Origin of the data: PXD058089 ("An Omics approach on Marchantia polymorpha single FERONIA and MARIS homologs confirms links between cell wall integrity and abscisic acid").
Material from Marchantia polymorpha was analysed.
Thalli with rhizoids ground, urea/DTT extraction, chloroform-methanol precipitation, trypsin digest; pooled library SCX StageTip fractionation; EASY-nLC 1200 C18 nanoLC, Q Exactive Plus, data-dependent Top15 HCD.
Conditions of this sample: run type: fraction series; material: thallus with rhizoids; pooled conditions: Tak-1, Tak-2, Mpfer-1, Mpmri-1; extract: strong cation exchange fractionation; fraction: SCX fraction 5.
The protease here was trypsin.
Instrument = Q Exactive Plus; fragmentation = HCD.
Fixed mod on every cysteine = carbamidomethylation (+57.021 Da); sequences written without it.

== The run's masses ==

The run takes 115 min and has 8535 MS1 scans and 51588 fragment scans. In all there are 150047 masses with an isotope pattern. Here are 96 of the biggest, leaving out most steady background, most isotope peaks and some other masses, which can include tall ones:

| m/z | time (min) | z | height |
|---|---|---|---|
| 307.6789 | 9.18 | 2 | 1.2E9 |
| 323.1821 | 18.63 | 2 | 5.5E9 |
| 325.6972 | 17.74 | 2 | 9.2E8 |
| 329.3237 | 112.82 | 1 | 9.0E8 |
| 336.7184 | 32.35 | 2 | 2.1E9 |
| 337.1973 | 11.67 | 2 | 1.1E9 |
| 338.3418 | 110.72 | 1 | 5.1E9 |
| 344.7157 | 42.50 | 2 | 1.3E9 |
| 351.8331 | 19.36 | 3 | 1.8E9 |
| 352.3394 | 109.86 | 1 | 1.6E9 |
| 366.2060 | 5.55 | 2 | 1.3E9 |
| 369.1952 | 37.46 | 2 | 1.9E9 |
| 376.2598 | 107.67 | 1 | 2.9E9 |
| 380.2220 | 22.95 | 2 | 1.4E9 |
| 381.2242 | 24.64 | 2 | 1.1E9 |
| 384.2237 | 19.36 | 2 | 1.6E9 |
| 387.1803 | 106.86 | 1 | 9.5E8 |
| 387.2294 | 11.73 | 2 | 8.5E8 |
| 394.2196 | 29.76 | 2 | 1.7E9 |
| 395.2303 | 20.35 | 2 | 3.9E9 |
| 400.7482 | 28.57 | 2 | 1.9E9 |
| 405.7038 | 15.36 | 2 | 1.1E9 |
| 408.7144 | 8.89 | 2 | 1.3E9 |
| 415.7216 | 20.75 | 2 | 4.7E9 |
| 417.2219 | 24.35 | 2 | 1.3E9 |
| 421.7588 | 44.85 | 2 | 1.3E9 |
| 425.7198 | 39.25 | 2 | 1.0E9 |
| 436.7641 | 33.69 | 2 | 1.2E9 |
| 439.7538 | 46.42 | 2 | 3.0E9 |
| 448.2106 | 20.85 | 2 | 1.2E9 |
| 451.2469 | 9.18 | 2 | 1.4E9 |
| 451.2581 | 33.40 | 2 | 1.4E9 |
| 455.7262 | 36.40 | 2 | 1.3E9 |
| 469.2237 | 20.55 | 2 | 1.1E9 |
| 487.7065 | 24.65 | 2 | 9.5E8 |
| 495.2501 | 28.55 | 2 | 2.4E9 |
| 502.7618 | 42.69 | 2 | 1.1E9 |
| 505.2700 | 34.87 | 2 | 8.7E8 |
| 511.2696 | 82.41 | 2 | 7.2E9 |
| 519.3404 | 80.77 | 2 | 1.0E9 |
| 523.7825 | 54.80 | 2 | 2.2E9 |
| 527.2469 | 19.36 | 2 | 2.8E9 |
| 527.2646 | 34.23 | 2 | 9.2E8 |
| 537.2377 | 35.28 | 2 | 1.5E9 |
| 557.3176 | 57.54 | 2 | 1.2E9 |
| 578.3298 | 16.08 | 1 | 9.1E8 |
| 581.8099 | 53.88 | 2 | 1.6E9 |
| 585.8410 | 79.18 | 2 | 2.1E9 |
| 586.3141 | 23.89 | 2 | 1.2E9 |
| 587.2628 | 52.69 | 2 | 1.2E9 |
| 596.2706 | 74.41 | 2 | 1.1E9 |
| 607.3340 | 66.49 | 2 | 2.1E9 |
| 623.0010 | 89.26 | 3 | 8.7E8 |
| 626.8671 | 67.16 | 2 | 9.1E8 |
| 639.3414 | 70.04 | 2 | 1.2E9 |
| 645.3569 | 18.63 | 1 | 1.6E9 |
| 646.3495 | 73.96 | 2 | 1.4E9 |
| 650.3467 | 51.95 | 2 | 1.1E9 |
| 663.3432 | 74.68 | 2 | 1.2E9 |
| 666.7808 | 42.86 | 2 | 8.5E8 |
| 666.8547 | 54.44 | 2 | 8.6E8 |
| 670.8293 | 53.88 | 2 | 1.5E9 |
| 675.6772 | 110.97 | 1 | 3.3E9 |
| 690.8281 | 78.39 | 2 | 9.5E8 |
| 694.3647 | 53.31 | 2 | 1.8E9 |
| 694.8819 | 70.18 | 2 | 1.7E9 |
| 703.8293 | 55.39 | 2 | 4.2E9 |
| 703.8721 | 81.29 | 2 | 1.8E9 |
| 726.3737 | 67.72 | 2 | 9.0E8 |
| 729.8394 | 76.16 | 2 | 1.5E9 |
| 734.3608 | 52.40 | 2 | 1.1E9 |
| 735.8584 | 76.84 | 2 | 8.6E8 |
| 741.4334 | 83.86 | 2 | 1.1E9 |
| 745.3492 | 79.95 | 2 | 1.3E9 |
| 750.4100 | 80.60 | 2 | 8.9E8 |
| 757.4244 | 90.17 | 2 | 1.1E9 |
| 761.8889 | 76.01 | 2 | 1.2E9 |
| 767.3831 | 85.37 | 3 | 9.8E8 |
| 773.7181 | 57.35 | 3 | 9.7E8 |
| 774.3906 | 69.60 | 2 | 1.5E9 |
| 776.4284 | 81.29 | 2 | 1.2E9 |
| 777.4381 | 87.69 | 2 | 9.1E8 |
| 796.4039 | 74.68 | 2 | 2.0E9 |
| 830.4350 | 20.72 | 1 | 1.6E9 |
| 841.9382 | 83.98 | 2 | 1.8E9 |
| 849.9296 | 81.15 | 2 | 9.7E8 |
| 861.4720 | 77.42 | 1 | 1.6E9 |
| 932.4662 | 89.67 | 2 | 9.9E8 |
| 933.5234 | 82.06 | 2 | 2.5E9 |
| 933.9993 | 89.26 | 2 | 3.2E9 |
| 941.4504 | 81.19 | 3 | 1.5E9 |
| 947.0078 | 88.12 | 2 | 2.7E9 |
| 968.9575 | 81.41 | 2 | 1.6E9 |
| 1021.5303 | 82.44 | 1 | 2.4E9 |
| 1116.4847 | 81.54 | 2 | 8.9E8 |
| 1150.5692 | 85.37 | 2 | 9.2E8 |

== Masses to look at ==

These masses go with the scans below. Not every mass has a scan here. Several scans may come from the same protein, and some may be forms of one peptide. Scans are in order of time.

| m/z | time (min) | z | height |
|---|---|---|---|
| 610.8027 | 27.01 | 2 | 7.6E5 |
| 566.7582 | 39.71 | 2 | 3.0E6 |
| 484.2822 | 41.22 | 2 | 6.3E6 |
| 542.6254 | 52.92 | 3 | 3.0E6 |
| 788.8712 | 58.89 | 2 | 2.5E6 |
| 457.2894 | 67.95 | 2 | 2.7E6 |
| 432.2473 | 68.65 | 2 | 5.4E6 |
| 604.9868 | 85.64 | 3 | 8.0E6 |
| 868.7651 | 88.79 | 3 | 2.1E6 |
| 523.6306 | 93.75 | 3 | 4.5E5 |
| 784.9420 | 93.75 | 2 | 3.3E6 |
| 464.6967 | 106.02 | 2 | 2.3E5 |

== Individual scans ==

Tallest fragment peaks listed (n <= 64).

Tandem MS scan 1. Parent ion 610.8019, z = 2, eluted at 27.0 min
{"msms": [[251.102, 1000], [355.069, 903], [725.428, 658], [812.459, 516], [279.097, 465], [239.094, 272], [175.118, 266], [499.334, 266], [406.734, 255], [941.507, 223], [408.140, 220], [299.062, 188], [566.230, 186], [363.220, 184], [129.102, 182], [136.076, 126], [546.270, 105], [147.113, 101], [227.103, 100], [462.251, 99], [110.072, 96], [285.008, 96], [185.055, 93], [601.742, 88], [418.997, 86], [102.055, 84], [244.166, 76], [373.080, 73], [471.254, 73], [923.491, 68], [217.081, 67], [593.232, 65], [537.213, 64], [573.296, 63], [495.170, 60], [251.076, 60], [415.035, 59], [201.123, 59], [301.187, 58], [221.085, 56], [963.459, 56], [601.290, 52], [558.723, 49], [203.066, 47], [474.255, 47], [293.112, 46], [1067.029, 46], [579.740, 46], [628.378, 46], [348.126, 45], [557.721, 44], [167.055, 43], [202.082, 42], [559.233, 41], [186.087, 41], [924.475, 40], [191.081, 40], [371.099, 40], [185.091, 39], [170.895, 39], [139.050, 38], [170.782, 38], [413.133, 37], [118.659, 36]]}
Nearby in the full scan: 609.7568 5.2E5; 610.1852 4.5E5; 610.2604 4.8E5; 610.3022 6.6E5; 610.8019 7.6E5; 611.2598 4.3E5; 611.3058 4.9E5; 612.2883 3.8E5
Potential peptides:
- DYESPEPVKR as its M+1 isotope, probability 0.99
Labelled peaks: 102.055 imm E; 136.076 imm Y; 175.118 y1; 185.091 internal SP; 217.081 internal ES; 227.103 internal PE; 251.102 a2; 279.097 b2; 293.112 internal YE; 363.220 y6^2+; 406.734 y7^2+; 408.140 b3; 462.251 y8-H2O^2+; 471.254 y8^2+; 495.170 b4; 499.334 y4; 601.290 parent-H2O^2+; 628.378 y5; 725.428 y6; 812.459 y7; 923.491 y8-H2O; 924.475 y8-NH3; 941.507 y8

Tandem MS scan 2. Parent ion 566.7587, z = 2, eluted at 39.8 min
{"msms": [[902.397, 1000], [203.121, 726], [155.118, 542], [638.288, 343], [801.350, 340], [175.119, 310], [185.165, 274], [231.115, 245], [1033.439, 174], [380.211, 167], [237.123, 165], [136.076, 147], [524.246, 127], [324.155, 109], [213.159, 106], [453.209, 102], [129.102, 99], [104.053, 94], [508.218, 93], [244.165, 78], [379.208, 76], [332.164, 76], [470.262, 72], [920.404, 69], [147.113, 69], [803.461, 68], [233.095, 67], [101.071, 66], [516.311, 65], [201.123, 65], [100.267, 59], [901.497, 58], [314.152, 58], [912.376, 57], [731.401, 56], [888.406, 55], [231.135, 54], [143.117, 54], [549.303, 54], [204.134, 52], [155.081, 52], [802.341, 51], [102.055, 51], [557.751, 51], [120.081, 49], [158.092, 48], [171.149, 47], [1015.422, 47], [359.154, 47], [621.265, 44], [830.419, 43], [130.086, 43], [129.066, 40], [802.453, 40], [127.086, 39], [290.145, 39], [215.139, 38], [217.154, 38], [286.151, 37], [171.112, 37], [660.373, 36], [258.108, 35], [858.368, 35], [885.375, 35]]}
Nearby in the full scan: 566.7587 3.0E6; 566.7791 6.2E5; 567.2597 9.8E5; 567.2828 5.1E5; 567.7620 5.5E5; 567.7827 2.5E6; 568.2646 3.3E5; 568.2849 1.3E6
Potential peptides:
- VMTYNAYDR, probability 0.99
Labelled peaks: 104.053 imm M; 136.076 imm Y; 158.092 y1-NH3; 175.119 y1; 203.121 a2; 231.115 b2; 233.095 internal MT; 290.145 y2; 314.152 b3-H2O; 332.164 b3; 453.209 y3; 508.218 y8-H2O^2+; 524.246 y4; 557.751 parent-H2O^2+; 621.265 y5-NH3; 638.288 y5; 801.350 y6; 885.375 y7-NH3; 902.397 y7; 1015.422 y8-H2O; 1033.439 y8

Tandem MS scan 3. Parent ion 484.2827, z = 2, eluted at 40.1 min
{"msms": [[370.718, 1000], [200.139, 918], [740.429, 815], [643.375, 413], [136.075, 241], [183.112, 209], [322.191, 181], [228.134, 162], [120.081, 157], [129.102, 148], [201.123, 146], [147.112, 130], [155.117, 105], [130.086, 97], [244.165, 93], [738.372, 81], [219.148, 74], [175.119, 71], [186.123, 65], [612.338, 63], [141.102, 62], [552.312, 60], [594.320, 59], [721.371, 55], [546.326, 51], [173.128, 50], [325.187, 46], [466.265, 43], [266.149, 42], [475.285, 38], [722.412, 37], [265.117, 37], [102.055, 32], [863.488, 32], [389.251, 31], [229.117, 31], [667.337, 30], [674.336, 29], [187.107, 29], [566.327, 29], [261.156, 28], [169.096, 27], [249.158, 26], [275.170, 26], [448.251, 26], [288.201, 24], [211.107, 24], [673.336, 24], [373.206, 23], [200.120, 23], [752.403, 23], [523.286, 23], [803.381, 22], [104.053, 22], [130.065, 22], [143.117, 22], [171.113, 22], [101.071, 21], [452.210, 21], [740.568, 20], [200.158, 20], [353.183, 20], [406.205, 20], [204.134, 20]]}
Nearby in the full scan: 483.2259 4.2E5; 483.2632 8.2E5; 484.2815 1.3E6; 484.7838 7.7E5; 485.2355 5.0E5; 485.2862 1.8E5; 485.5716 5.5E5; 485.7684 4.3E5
Potential peptides:
- NLPPASLGAK, probability 0.98
Labelled peaks: 129.102 y1-H2O; 130.086 y1-NH3; 141.102 internal PA-CO; 143.117 internal LG-CO; 147.112 y1; 169.096 internal PA; 171.113 internal LG; 200.139 a2; 201.123 y2-NH3; 211.107 b2-NH3; 228.134 b2; 266.149 internal PPA; 275.170 y3; 322.191 y7^2+; 325.187 b3; 353.183 internal PPAS; 370.718 y8^2+; 466.265 internal PPASL; 475.285 y5; 523.286 internal PPASLG; 546.326 y6; 643.375 y7; 722.412 y8-H2O; 740.429 y8

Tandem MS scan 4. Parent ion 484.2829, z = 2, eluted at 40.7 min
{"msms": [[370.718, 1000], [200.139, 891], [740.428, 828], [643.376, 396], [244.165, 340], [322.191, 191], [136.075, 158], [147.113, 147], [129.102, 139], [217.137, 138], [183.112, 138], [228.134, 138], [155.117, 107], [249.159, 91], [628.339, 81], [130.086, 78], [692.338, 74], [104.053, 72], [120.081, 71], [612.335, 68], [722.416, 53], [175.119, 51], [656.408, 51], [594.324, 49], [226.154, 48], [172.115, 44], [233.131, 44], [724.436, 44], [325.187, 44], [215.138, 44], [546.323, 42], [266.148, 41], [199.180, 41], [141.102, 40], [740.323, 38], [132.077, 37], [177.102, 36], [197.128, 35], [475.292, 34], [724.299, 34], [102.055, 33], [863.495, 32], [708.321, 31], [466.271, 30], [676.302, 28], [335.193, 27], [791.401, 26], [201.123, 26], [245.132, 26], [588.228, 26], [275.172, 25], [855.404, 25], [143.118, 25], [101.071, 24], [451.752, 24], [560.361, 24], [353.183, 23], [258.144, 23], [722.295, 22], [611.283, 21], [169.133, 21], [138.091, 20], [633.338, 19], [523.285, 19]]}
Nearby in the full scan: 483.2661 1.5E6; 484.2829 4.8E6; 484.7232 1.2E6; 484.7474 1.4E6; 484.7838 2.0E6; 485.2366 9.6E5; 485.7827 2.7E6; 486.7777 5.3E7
The same precursor as scan 3. The peaks in common include scan 3's b3, y1, y3, y6, y7, y7^2+, y8 and y8^2+.
Potential peptides:
- NLPPASLGAK, probability 0.99
Labelled peaks: 129.102 y1-H2O; 130.086 y1-NH3; 147.113 y1; 200.139 a2; 201.123 y2-NH3; 228.134 b2; 258.144 y3-NH3; 266.148 internal PPA; 275.172 y3; 322.191 y7^2+; 325.187 b3; 353.183 internal PPAS; 370.718 y8^2+; 523.285 internal PPASLG; 546.323 y6; 643.376 y7; 722.416 y8-H2O; 740.428 y8

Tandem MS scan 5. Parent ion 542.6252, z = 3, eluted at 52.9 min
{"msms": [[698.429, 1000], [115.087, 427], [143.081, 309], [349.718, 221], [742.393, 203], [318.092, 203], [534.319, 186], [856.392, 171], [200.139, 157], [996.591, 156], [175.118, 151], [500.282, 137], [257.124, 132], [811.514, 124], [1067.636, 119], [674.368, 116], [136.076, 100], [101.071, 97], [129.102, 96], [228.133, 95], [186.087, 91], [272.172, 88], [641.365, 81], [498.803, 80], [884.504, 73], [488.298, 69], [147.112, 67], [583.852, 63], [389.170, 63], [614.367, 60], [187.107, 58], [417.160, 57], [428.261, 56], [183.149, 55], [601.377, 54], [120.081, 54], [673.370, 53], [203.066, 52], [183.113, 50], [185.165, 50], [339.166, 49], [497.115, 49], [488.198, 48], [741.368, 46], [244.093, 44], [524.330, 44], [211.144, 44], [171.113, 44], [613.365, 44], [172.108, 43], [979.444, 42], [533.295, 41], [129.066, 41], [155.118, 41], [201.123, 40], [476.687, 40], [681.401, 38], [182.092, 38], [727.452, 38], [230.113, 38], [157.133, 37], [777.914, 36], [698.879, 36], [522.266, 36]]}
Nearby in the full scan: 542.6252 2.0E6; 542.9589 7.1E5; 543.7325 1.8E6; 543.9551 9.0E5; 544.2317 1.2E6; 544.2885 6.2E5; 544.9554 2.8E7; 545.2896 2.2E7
Potential peptides:
- AASDDVAGQIPLANKR, probability 0.99
Labelled peaks: 101.071 imm Q; 115.087 a2; 129.066 internal AG; 143.081 b2; 171.113 internal VA; 175.118 y1; 183.149 internal IP-CO; 186.087 internal GQ; 203.066 internal SD; 211.144 internal IP; 228.133 internal VAG; 230.113 b3; 257.124 internal AGQ; 318.092 internal SDD; 349.718 y6^2+; 417.160 internal SDDV; 488.298 y4; 498.803 y9^2+; 534.319 y10^2+; 583.852 y11^2+; 601.377 y5; 641.365 y12^2+; 681.401 y6-NH3; 698.429 y6; 698.879 y13^2+; 742.393 y14^2+; 777.914 y15^2+; 811.514 y7; 996.591 y9; 1067.636 y10

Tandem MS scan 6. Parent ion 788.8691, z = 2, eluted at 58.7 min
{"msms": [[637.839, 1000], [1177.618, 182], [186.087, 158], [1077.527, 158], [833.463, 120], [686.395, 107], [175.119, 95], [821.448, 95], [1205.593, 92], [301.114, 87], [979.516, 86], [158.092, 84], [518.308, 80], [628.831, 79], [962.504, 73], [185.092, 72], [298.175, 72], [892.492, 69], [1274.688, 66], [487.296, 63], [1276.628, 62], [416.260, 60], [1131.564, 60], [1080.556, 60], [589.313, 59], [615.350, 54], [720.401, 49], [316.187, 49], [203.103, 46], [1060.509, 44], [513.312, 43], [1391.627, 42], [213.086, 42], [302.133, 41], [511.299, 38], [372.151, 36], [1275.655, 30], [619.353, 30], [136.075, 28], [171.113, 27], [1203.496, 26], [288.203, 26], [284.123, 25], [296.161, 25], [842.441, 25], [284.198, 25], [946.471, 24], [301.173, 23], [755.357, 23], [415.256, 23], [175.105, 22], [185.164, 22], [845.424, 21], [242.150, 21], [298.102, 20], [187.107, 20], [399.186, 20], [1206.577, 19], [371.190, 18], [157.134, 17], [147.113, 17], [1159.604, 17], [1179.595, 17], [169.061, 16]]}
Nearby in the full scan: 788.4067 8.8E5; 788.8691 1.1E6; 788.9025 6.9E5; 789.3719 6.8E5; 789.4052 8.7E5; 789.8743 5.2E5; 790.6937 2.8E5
Potential peptides:
- NADAQDEFAQAGAIR, probability 0.99
Labelled peaks: 158.092 a2; 169.061 b2-NH3; 175.119 y1; 186.087 b2; 242.150 internal GAI; 288.203 y2; 301.114 b3; 372.151 b4; 416.260 y4; 487.296 y5; 615.350 y6; 686.395 y7; 833.463 y8; 962.504 y9; 1060.509 y10-NH3; 1077.527 y10; 1205.593 y11; 1276.628 y12
Further peaks fit a co-eluting peptide: VSDPPTSATTTPFVR (2+, m/z 788.41): 187.107 b2; 302.133 b3; 399.186 b4; 518.308 y4; 619.353 y5; 720.401 y6; 755.357 b8; 821.448 y7; 892.492 y8; 979.516 y9; 1177.618 y11

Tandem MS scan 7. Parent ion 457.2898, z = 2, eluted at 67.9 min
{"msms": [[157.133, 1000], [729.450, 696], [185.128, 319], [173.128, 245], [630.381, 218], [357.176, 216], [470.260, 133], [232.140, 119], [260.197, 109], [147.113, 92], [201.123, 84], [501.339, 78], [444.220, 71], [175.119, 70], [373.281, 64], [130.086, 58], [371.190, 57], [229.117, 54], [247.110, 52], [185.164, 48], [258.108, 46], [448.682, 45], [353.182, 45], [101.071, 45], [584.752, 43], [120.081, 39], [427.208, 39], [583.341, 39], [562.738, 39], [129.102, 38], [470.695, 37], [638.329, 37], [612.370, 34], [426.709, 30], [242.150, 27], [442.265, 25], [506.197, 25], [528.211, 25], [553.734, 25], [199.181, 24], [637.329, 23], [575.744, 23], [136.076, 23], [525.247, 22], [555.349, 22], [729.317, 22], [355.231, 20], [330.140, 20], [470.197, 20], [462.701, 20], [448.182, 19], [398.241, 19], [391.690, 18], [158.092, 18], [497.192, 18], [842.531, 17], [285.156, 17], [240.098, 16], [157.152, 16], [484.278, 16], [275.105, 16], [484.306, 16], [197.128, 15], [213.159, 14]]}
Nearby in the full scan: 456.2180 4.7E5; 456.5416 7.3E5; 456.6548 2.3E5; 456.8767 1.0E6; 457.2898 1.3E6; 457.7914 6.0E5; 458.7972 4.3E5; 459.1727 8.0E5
Potential peptides:
- AIVEQLLK, probability 0.99
Labelled peaks: 101.071 imm Q; 129.102 y1-H2O; 130.086 y1-NH3; 147.113 y1; 157.133 a2; 185.128 b2; 185.164 internal IV-CO; 201.123 internal VE-CO; 213.159 internal IV; 229.117 internal VE; 240.098 internal EQ-H2O; 242.150 internal QL; 258.108 internal EQ; 260.197 y2; 353.182 internal EQL-H2O; 355.231 internal QLL; 357.176 internal VEQ; 371.190 internal EQL; 373.281 y3; 470.260 internal IVEQ; 484.278 internal EQLL; 501.339 y4; 612.370 y5-H2O; 630.381 y5; 729.450 y6; 842.531 y7

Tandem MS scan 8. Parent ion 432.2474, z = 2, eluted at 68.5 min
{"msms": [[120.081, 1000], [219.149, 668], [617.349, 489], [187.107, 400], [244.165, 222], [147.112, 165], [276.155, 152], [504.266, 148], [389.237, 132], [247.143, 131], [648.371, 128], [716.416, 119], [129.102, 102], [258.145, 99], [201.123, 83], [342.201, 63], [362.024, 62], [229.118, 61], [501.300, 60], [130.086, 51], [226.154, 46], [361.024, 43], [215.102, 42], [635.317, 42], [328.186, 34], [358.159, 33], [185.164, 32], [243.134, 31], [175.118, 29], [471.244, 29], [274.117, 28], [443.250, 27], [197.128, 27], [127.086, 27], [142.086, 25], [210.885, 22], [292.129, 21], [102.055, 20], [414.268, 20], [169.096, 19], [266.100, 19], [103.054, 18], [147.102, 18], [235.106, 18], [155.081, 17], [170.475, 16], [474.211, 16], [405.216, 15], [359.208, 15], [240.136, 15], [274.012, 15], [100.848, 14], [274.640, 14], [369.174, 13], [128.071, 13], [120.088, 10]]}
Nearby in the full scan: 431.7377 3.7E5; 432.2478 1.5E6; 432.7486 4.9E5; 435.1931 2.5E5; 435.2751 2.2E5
Potential peptides:
- FVIDIEK, probability 0.98
Labelled peaks: 102.055 imm E; 120.081 imm F; 129.102 y1-H2O; 130.086 y1-NH3; 147.112 y1; 201.123 internal ID-CO; 219.149 a2; 229.118 internal ID; 243.134 internal IE; 247.143 b2; 258.145 y2-H2O; 276.155 y2; 328.186 internal VID; 342.201 internal IDI; 358.159 internal DIE; 389.237 y3; 471.244 internal IDIE; 504.266 y4; 617.349 y5; 716.416 y6

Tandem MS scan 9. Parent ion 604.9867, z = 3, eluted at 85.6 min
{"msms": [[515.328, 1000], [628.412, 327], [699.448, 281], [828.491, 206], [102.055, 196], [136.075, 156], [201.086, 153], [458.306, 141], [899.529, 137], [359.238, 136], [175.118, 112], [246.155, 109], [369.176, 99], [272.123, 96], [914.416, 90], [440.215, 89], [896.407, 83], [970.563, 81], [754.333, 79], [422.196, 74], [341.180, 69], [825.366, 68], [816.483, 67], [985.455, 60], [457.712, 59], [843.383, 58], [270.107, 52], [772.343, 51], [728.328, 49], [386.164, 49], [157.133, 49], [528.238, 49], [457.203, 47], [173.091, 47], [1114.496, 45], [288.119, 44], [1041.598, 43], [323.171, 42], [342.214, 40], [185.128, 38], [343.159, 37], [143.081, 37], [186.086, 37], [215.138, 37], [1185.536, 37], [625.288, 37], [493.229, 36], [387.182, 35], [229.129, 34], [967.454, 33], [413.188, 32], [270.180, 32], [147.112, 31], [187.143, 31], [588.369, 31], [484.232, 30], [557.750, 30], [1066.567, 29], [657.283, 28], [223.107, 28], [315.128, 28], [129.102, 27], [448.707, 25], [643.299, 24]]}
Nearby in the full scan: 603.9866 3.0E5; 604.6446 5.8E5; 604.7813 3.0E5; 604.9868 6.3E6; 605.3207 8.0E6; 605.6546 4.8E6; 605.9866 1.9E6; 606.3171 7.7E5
Potential peptides:
- EGTVAGQEAAAEALGVLAR, probability 0.99
Labelled peaks: 102.055 a1; 143.081 internal AA; 157.133 internal AL-CO; 173.091 internal EA-CO; 175.118 y1; 185.128 internal AL; 186.086 internal GQ; 201.086 internal EA; 229.129 y2-NH3; 246.155 y2; 270.107 b3-H2O; 270.180 internal LGV; 272.123 internal EAA; 288.119 b3; 315.128 internal GQE; 342.214 y3-NH3; 343.159 internal EAAA; 359.238 y3; 369.176 b4-H2O; 386.164 internal AGQE; 387.182 b4; 440.215 b5-H2O; 458.306 y4; 515.328 y5; 625.288 b7-H2O; 628.412 y6; 643.299 b7; 699.448 y7; 754.333 b8-H2O; 772.343 b8; 825.366 b9-H2O; 828.491 y8; 843.383 b9; 896.407 b10-H2O; 899.529 y9; 914.416 b10; 970.563 y10; 985.455 b11; 1041.598 y11; 1114.496 b12; 1185.536 b13

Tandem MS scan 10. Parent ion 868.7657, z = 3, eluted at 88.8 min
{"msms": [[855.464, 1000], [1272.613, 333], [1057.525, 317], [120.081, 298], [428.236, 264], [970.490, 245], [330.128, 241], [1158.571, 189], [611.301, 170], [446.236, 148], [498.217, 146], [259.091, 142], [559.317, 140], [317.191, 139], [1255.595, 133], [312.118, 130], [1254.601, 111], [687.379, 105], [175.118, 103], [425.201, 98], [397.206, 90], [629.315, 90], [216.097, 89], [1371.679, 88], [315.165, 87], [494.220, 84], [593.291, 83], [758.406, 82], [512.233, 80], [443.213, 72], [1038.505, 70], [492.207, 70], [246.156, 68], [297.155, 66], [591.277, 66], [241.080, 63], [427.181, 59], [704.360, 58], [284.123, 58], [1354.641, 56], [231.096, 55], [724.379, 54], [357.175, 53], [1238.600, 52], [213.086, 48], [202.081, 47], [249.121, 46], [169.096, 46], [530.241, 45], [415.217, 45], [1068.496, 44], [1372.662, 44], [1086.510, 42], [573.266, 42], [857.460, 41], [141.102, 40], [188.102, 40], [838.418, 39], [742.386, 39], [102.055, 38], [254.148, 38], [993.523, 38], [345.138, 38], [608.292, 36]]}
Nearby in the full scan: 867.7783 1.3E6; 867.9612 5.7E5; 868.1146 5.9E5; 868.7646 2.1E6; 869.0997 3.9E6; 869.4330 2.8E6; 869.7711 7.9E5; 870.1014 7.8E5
Potential peptides:
- EEALSVLGADTFVNTSDPAQLEAAR, probability 0.99
Labelled peaks: 102.055 a1; 120.081 imm F; 141.102 internal PA-CO; 169.096 internal PA; 175.118 y1; 188.102 internal NT-CO; 213.086 internal DP; 216.097 internal NT; 231.096 a2; 241.080 b2-H2O; 246.156 y2; 249.121 internal TF; 259.091 b2; 284.123 internal DPA; 297.155 internal PAQ; 312.118 b3-H2O; 315.165 internal VNT; 317.191 y3; 330.128 b3; 345.138 internal GADT; 357.175 internal LGAD; 415.217 a4; 425.201 b4-H2O; 428.236 y8^2+; 443.213 b4; 446.236 y4; 512.233 b5-H2O; 530.241 b5; 559.317 y5; 611.301 b6-H2O; 629.315 b6; 687.379 y6; 724.379 b7-H2O; 758.406 y7; 855.464 y8; 970.490 y9; 1057.525 y10; 1158.571 y11; 1254.601 y12-H2O; 1255.595 y12-NH3; 1272.613 y12; 1371.679 y13

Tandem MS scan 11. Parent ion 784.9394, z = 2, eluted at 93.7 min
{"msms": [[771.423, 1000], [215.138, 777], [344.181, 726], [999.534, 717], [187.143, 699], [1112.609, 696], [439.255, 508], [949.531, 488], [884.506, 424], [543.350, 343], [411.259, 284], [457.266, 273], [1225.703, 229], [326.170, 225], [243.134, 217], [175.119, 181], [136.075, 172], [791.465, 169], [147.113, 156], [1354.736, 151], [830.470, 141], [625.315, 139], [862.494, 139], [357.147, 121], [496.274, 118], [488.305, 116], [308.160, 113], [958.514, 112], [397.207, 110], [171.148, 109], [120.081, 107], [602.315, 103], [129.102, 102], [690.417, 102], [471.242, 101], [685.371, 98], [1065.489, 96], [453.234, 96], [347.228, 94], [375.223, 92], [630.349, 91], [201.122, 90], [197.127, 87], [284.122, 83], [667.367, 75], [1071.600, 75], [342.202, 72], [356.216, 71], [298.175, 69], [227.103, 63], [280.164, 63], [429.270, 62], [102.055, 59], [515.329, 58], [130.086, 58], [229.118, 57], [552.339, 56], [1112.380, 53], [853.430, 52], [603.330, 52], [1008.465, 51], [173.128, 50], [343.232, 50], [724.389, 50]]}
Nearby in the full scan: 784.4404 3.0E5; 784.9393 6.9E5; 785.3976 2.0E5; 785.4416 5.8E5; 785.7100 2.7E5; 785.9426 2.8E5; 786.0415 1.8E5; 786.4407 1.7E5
Potential peptides:
- TLELLDLPADIVEK, probability 0.99
Labelled peaks: 102.055 imm E; 129.102 y1-H2O; 130.086 y1-NH3; 147.113 y1; 187.143 a2; 197.127 b2-H2O; 201.122 internal LD-CO; 215.138 b2; 229.118 internal LD; 243.134 internal LE; 284.122 internal PAD; 326.170 b3-H2O; 342.202 internal LLD; 344.181 b3; 356.216 internal LEL; 375.223 y3; 397.207 internal DLPA; 429.270 a4; 439.255 b4-H2O; 457.266 b4; 471.242 internal ELLD; 488.305 y4; 496.274 internal PADIV; 552.339 b5-H2O; 603.330 y5; 625.315 internal PADIVE; 667.367 b6-H2O; 685.371 b6; 771.423 y7; 884.506 y8; 999.534 y9; 1112.609 y10; 1225.703 y11; 1354.736 y12

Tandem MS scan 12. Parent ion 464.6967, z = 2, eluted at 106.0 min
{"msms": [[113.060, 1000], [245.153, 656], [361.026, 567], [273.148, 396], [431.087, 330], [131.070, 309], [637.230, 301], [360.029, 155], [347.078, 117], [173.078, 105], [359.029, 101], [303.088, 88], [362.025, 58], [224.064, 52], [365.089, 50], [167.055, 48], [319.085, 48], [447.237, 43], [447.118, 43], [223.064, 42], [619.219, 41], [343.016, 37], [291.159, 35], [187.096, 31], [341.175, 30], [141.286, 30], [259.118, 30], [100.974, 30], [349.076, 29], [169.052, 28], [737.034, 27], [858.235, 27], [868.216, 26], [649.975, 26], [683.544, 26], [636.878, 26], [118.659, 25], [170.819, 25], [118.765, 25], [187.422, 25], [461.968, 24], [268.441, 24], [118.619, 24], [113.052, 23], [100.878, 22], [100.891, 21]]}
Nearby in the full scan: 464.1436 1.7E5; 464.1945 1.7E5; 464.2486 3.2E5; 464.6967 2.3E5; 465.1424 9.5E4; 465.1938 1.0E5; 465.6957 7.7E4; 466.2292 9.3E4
Potential peptides: none found

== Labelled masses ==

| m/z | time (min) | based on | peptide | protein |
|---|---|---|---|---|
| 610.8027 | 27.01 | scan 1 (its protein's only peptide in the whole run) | DYESPEPVKR as its M+1 isotope | ACT domain-containing protein (A0A176VXT0) (rests on one peptide) |
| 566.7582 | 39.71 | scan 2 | VMTYNAYDR | Enoyl reductase (ER) domain-containing protein (A0AAF6B1B7) |
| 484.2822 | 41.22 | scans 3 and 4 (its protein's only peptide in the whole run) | NLPPASLGAK | Uncharacterized protein (A0AAF6AP08) (rests on one peptide) |
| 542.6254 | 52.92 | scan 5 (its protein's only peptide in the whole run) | AASDDVAGQIPLANKR | 4a-hydroxytetrahydrobiopterin dehydratase (A0AAF6BX40) (rests on one peptide) |
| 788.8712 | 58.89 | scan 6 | NADAQDEFAQAGAIR | DUF7792 domain-containing protein (A0A176VZH1) |
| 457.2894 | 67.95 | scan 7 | AIVEQLLK | DUF7792 domain-containing protein (A0A176VZH1) |
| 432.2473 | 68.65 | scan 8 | FVIDIEK | Enoyl reductase (ER) domain-containing protein (A0AAF6B1B7) |
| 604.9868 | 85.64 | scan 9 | EGTVAGQEAAAEALGVLAR | DUF7792 domain-containing protein (A0A176VZH1) |
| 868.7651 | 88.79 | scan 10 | EEALSVLGADTFVNTSDPAQLEAAR | Enoyl reductase (ER) domain-containing protein (A0AAF6B1B7) |
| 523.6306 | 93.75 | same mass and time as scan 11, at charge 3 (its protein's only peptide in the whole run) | TLELLDLPADIVEK | Uncharacterized protein (A0A176VED4) (rests on one peptide) |
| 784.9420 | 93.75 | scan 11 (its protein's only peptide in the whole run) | TLELLDLPADIVEK | Uncharacterized protein (A0A176VED4) (rests on one peptide) |
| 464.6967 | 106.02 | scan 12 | not assigned | - |

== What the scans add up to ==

- Scans 2, 8 and 10: 3 peptides of Enoyl reductase (ER) domain-containing protein (Mp_3g16070, A0AAF6B1B7). These scans cover residues 115-123, 215-239 and 342-348 of its 354 residues.
- Scans 6, 7 and 9: 3 peptides of DUF7792 domain-containing protein (AXG93_812s1000, A0A176VZH1). These scans cover residues 226-244, 287-301 and 529-536 of its 699 residues.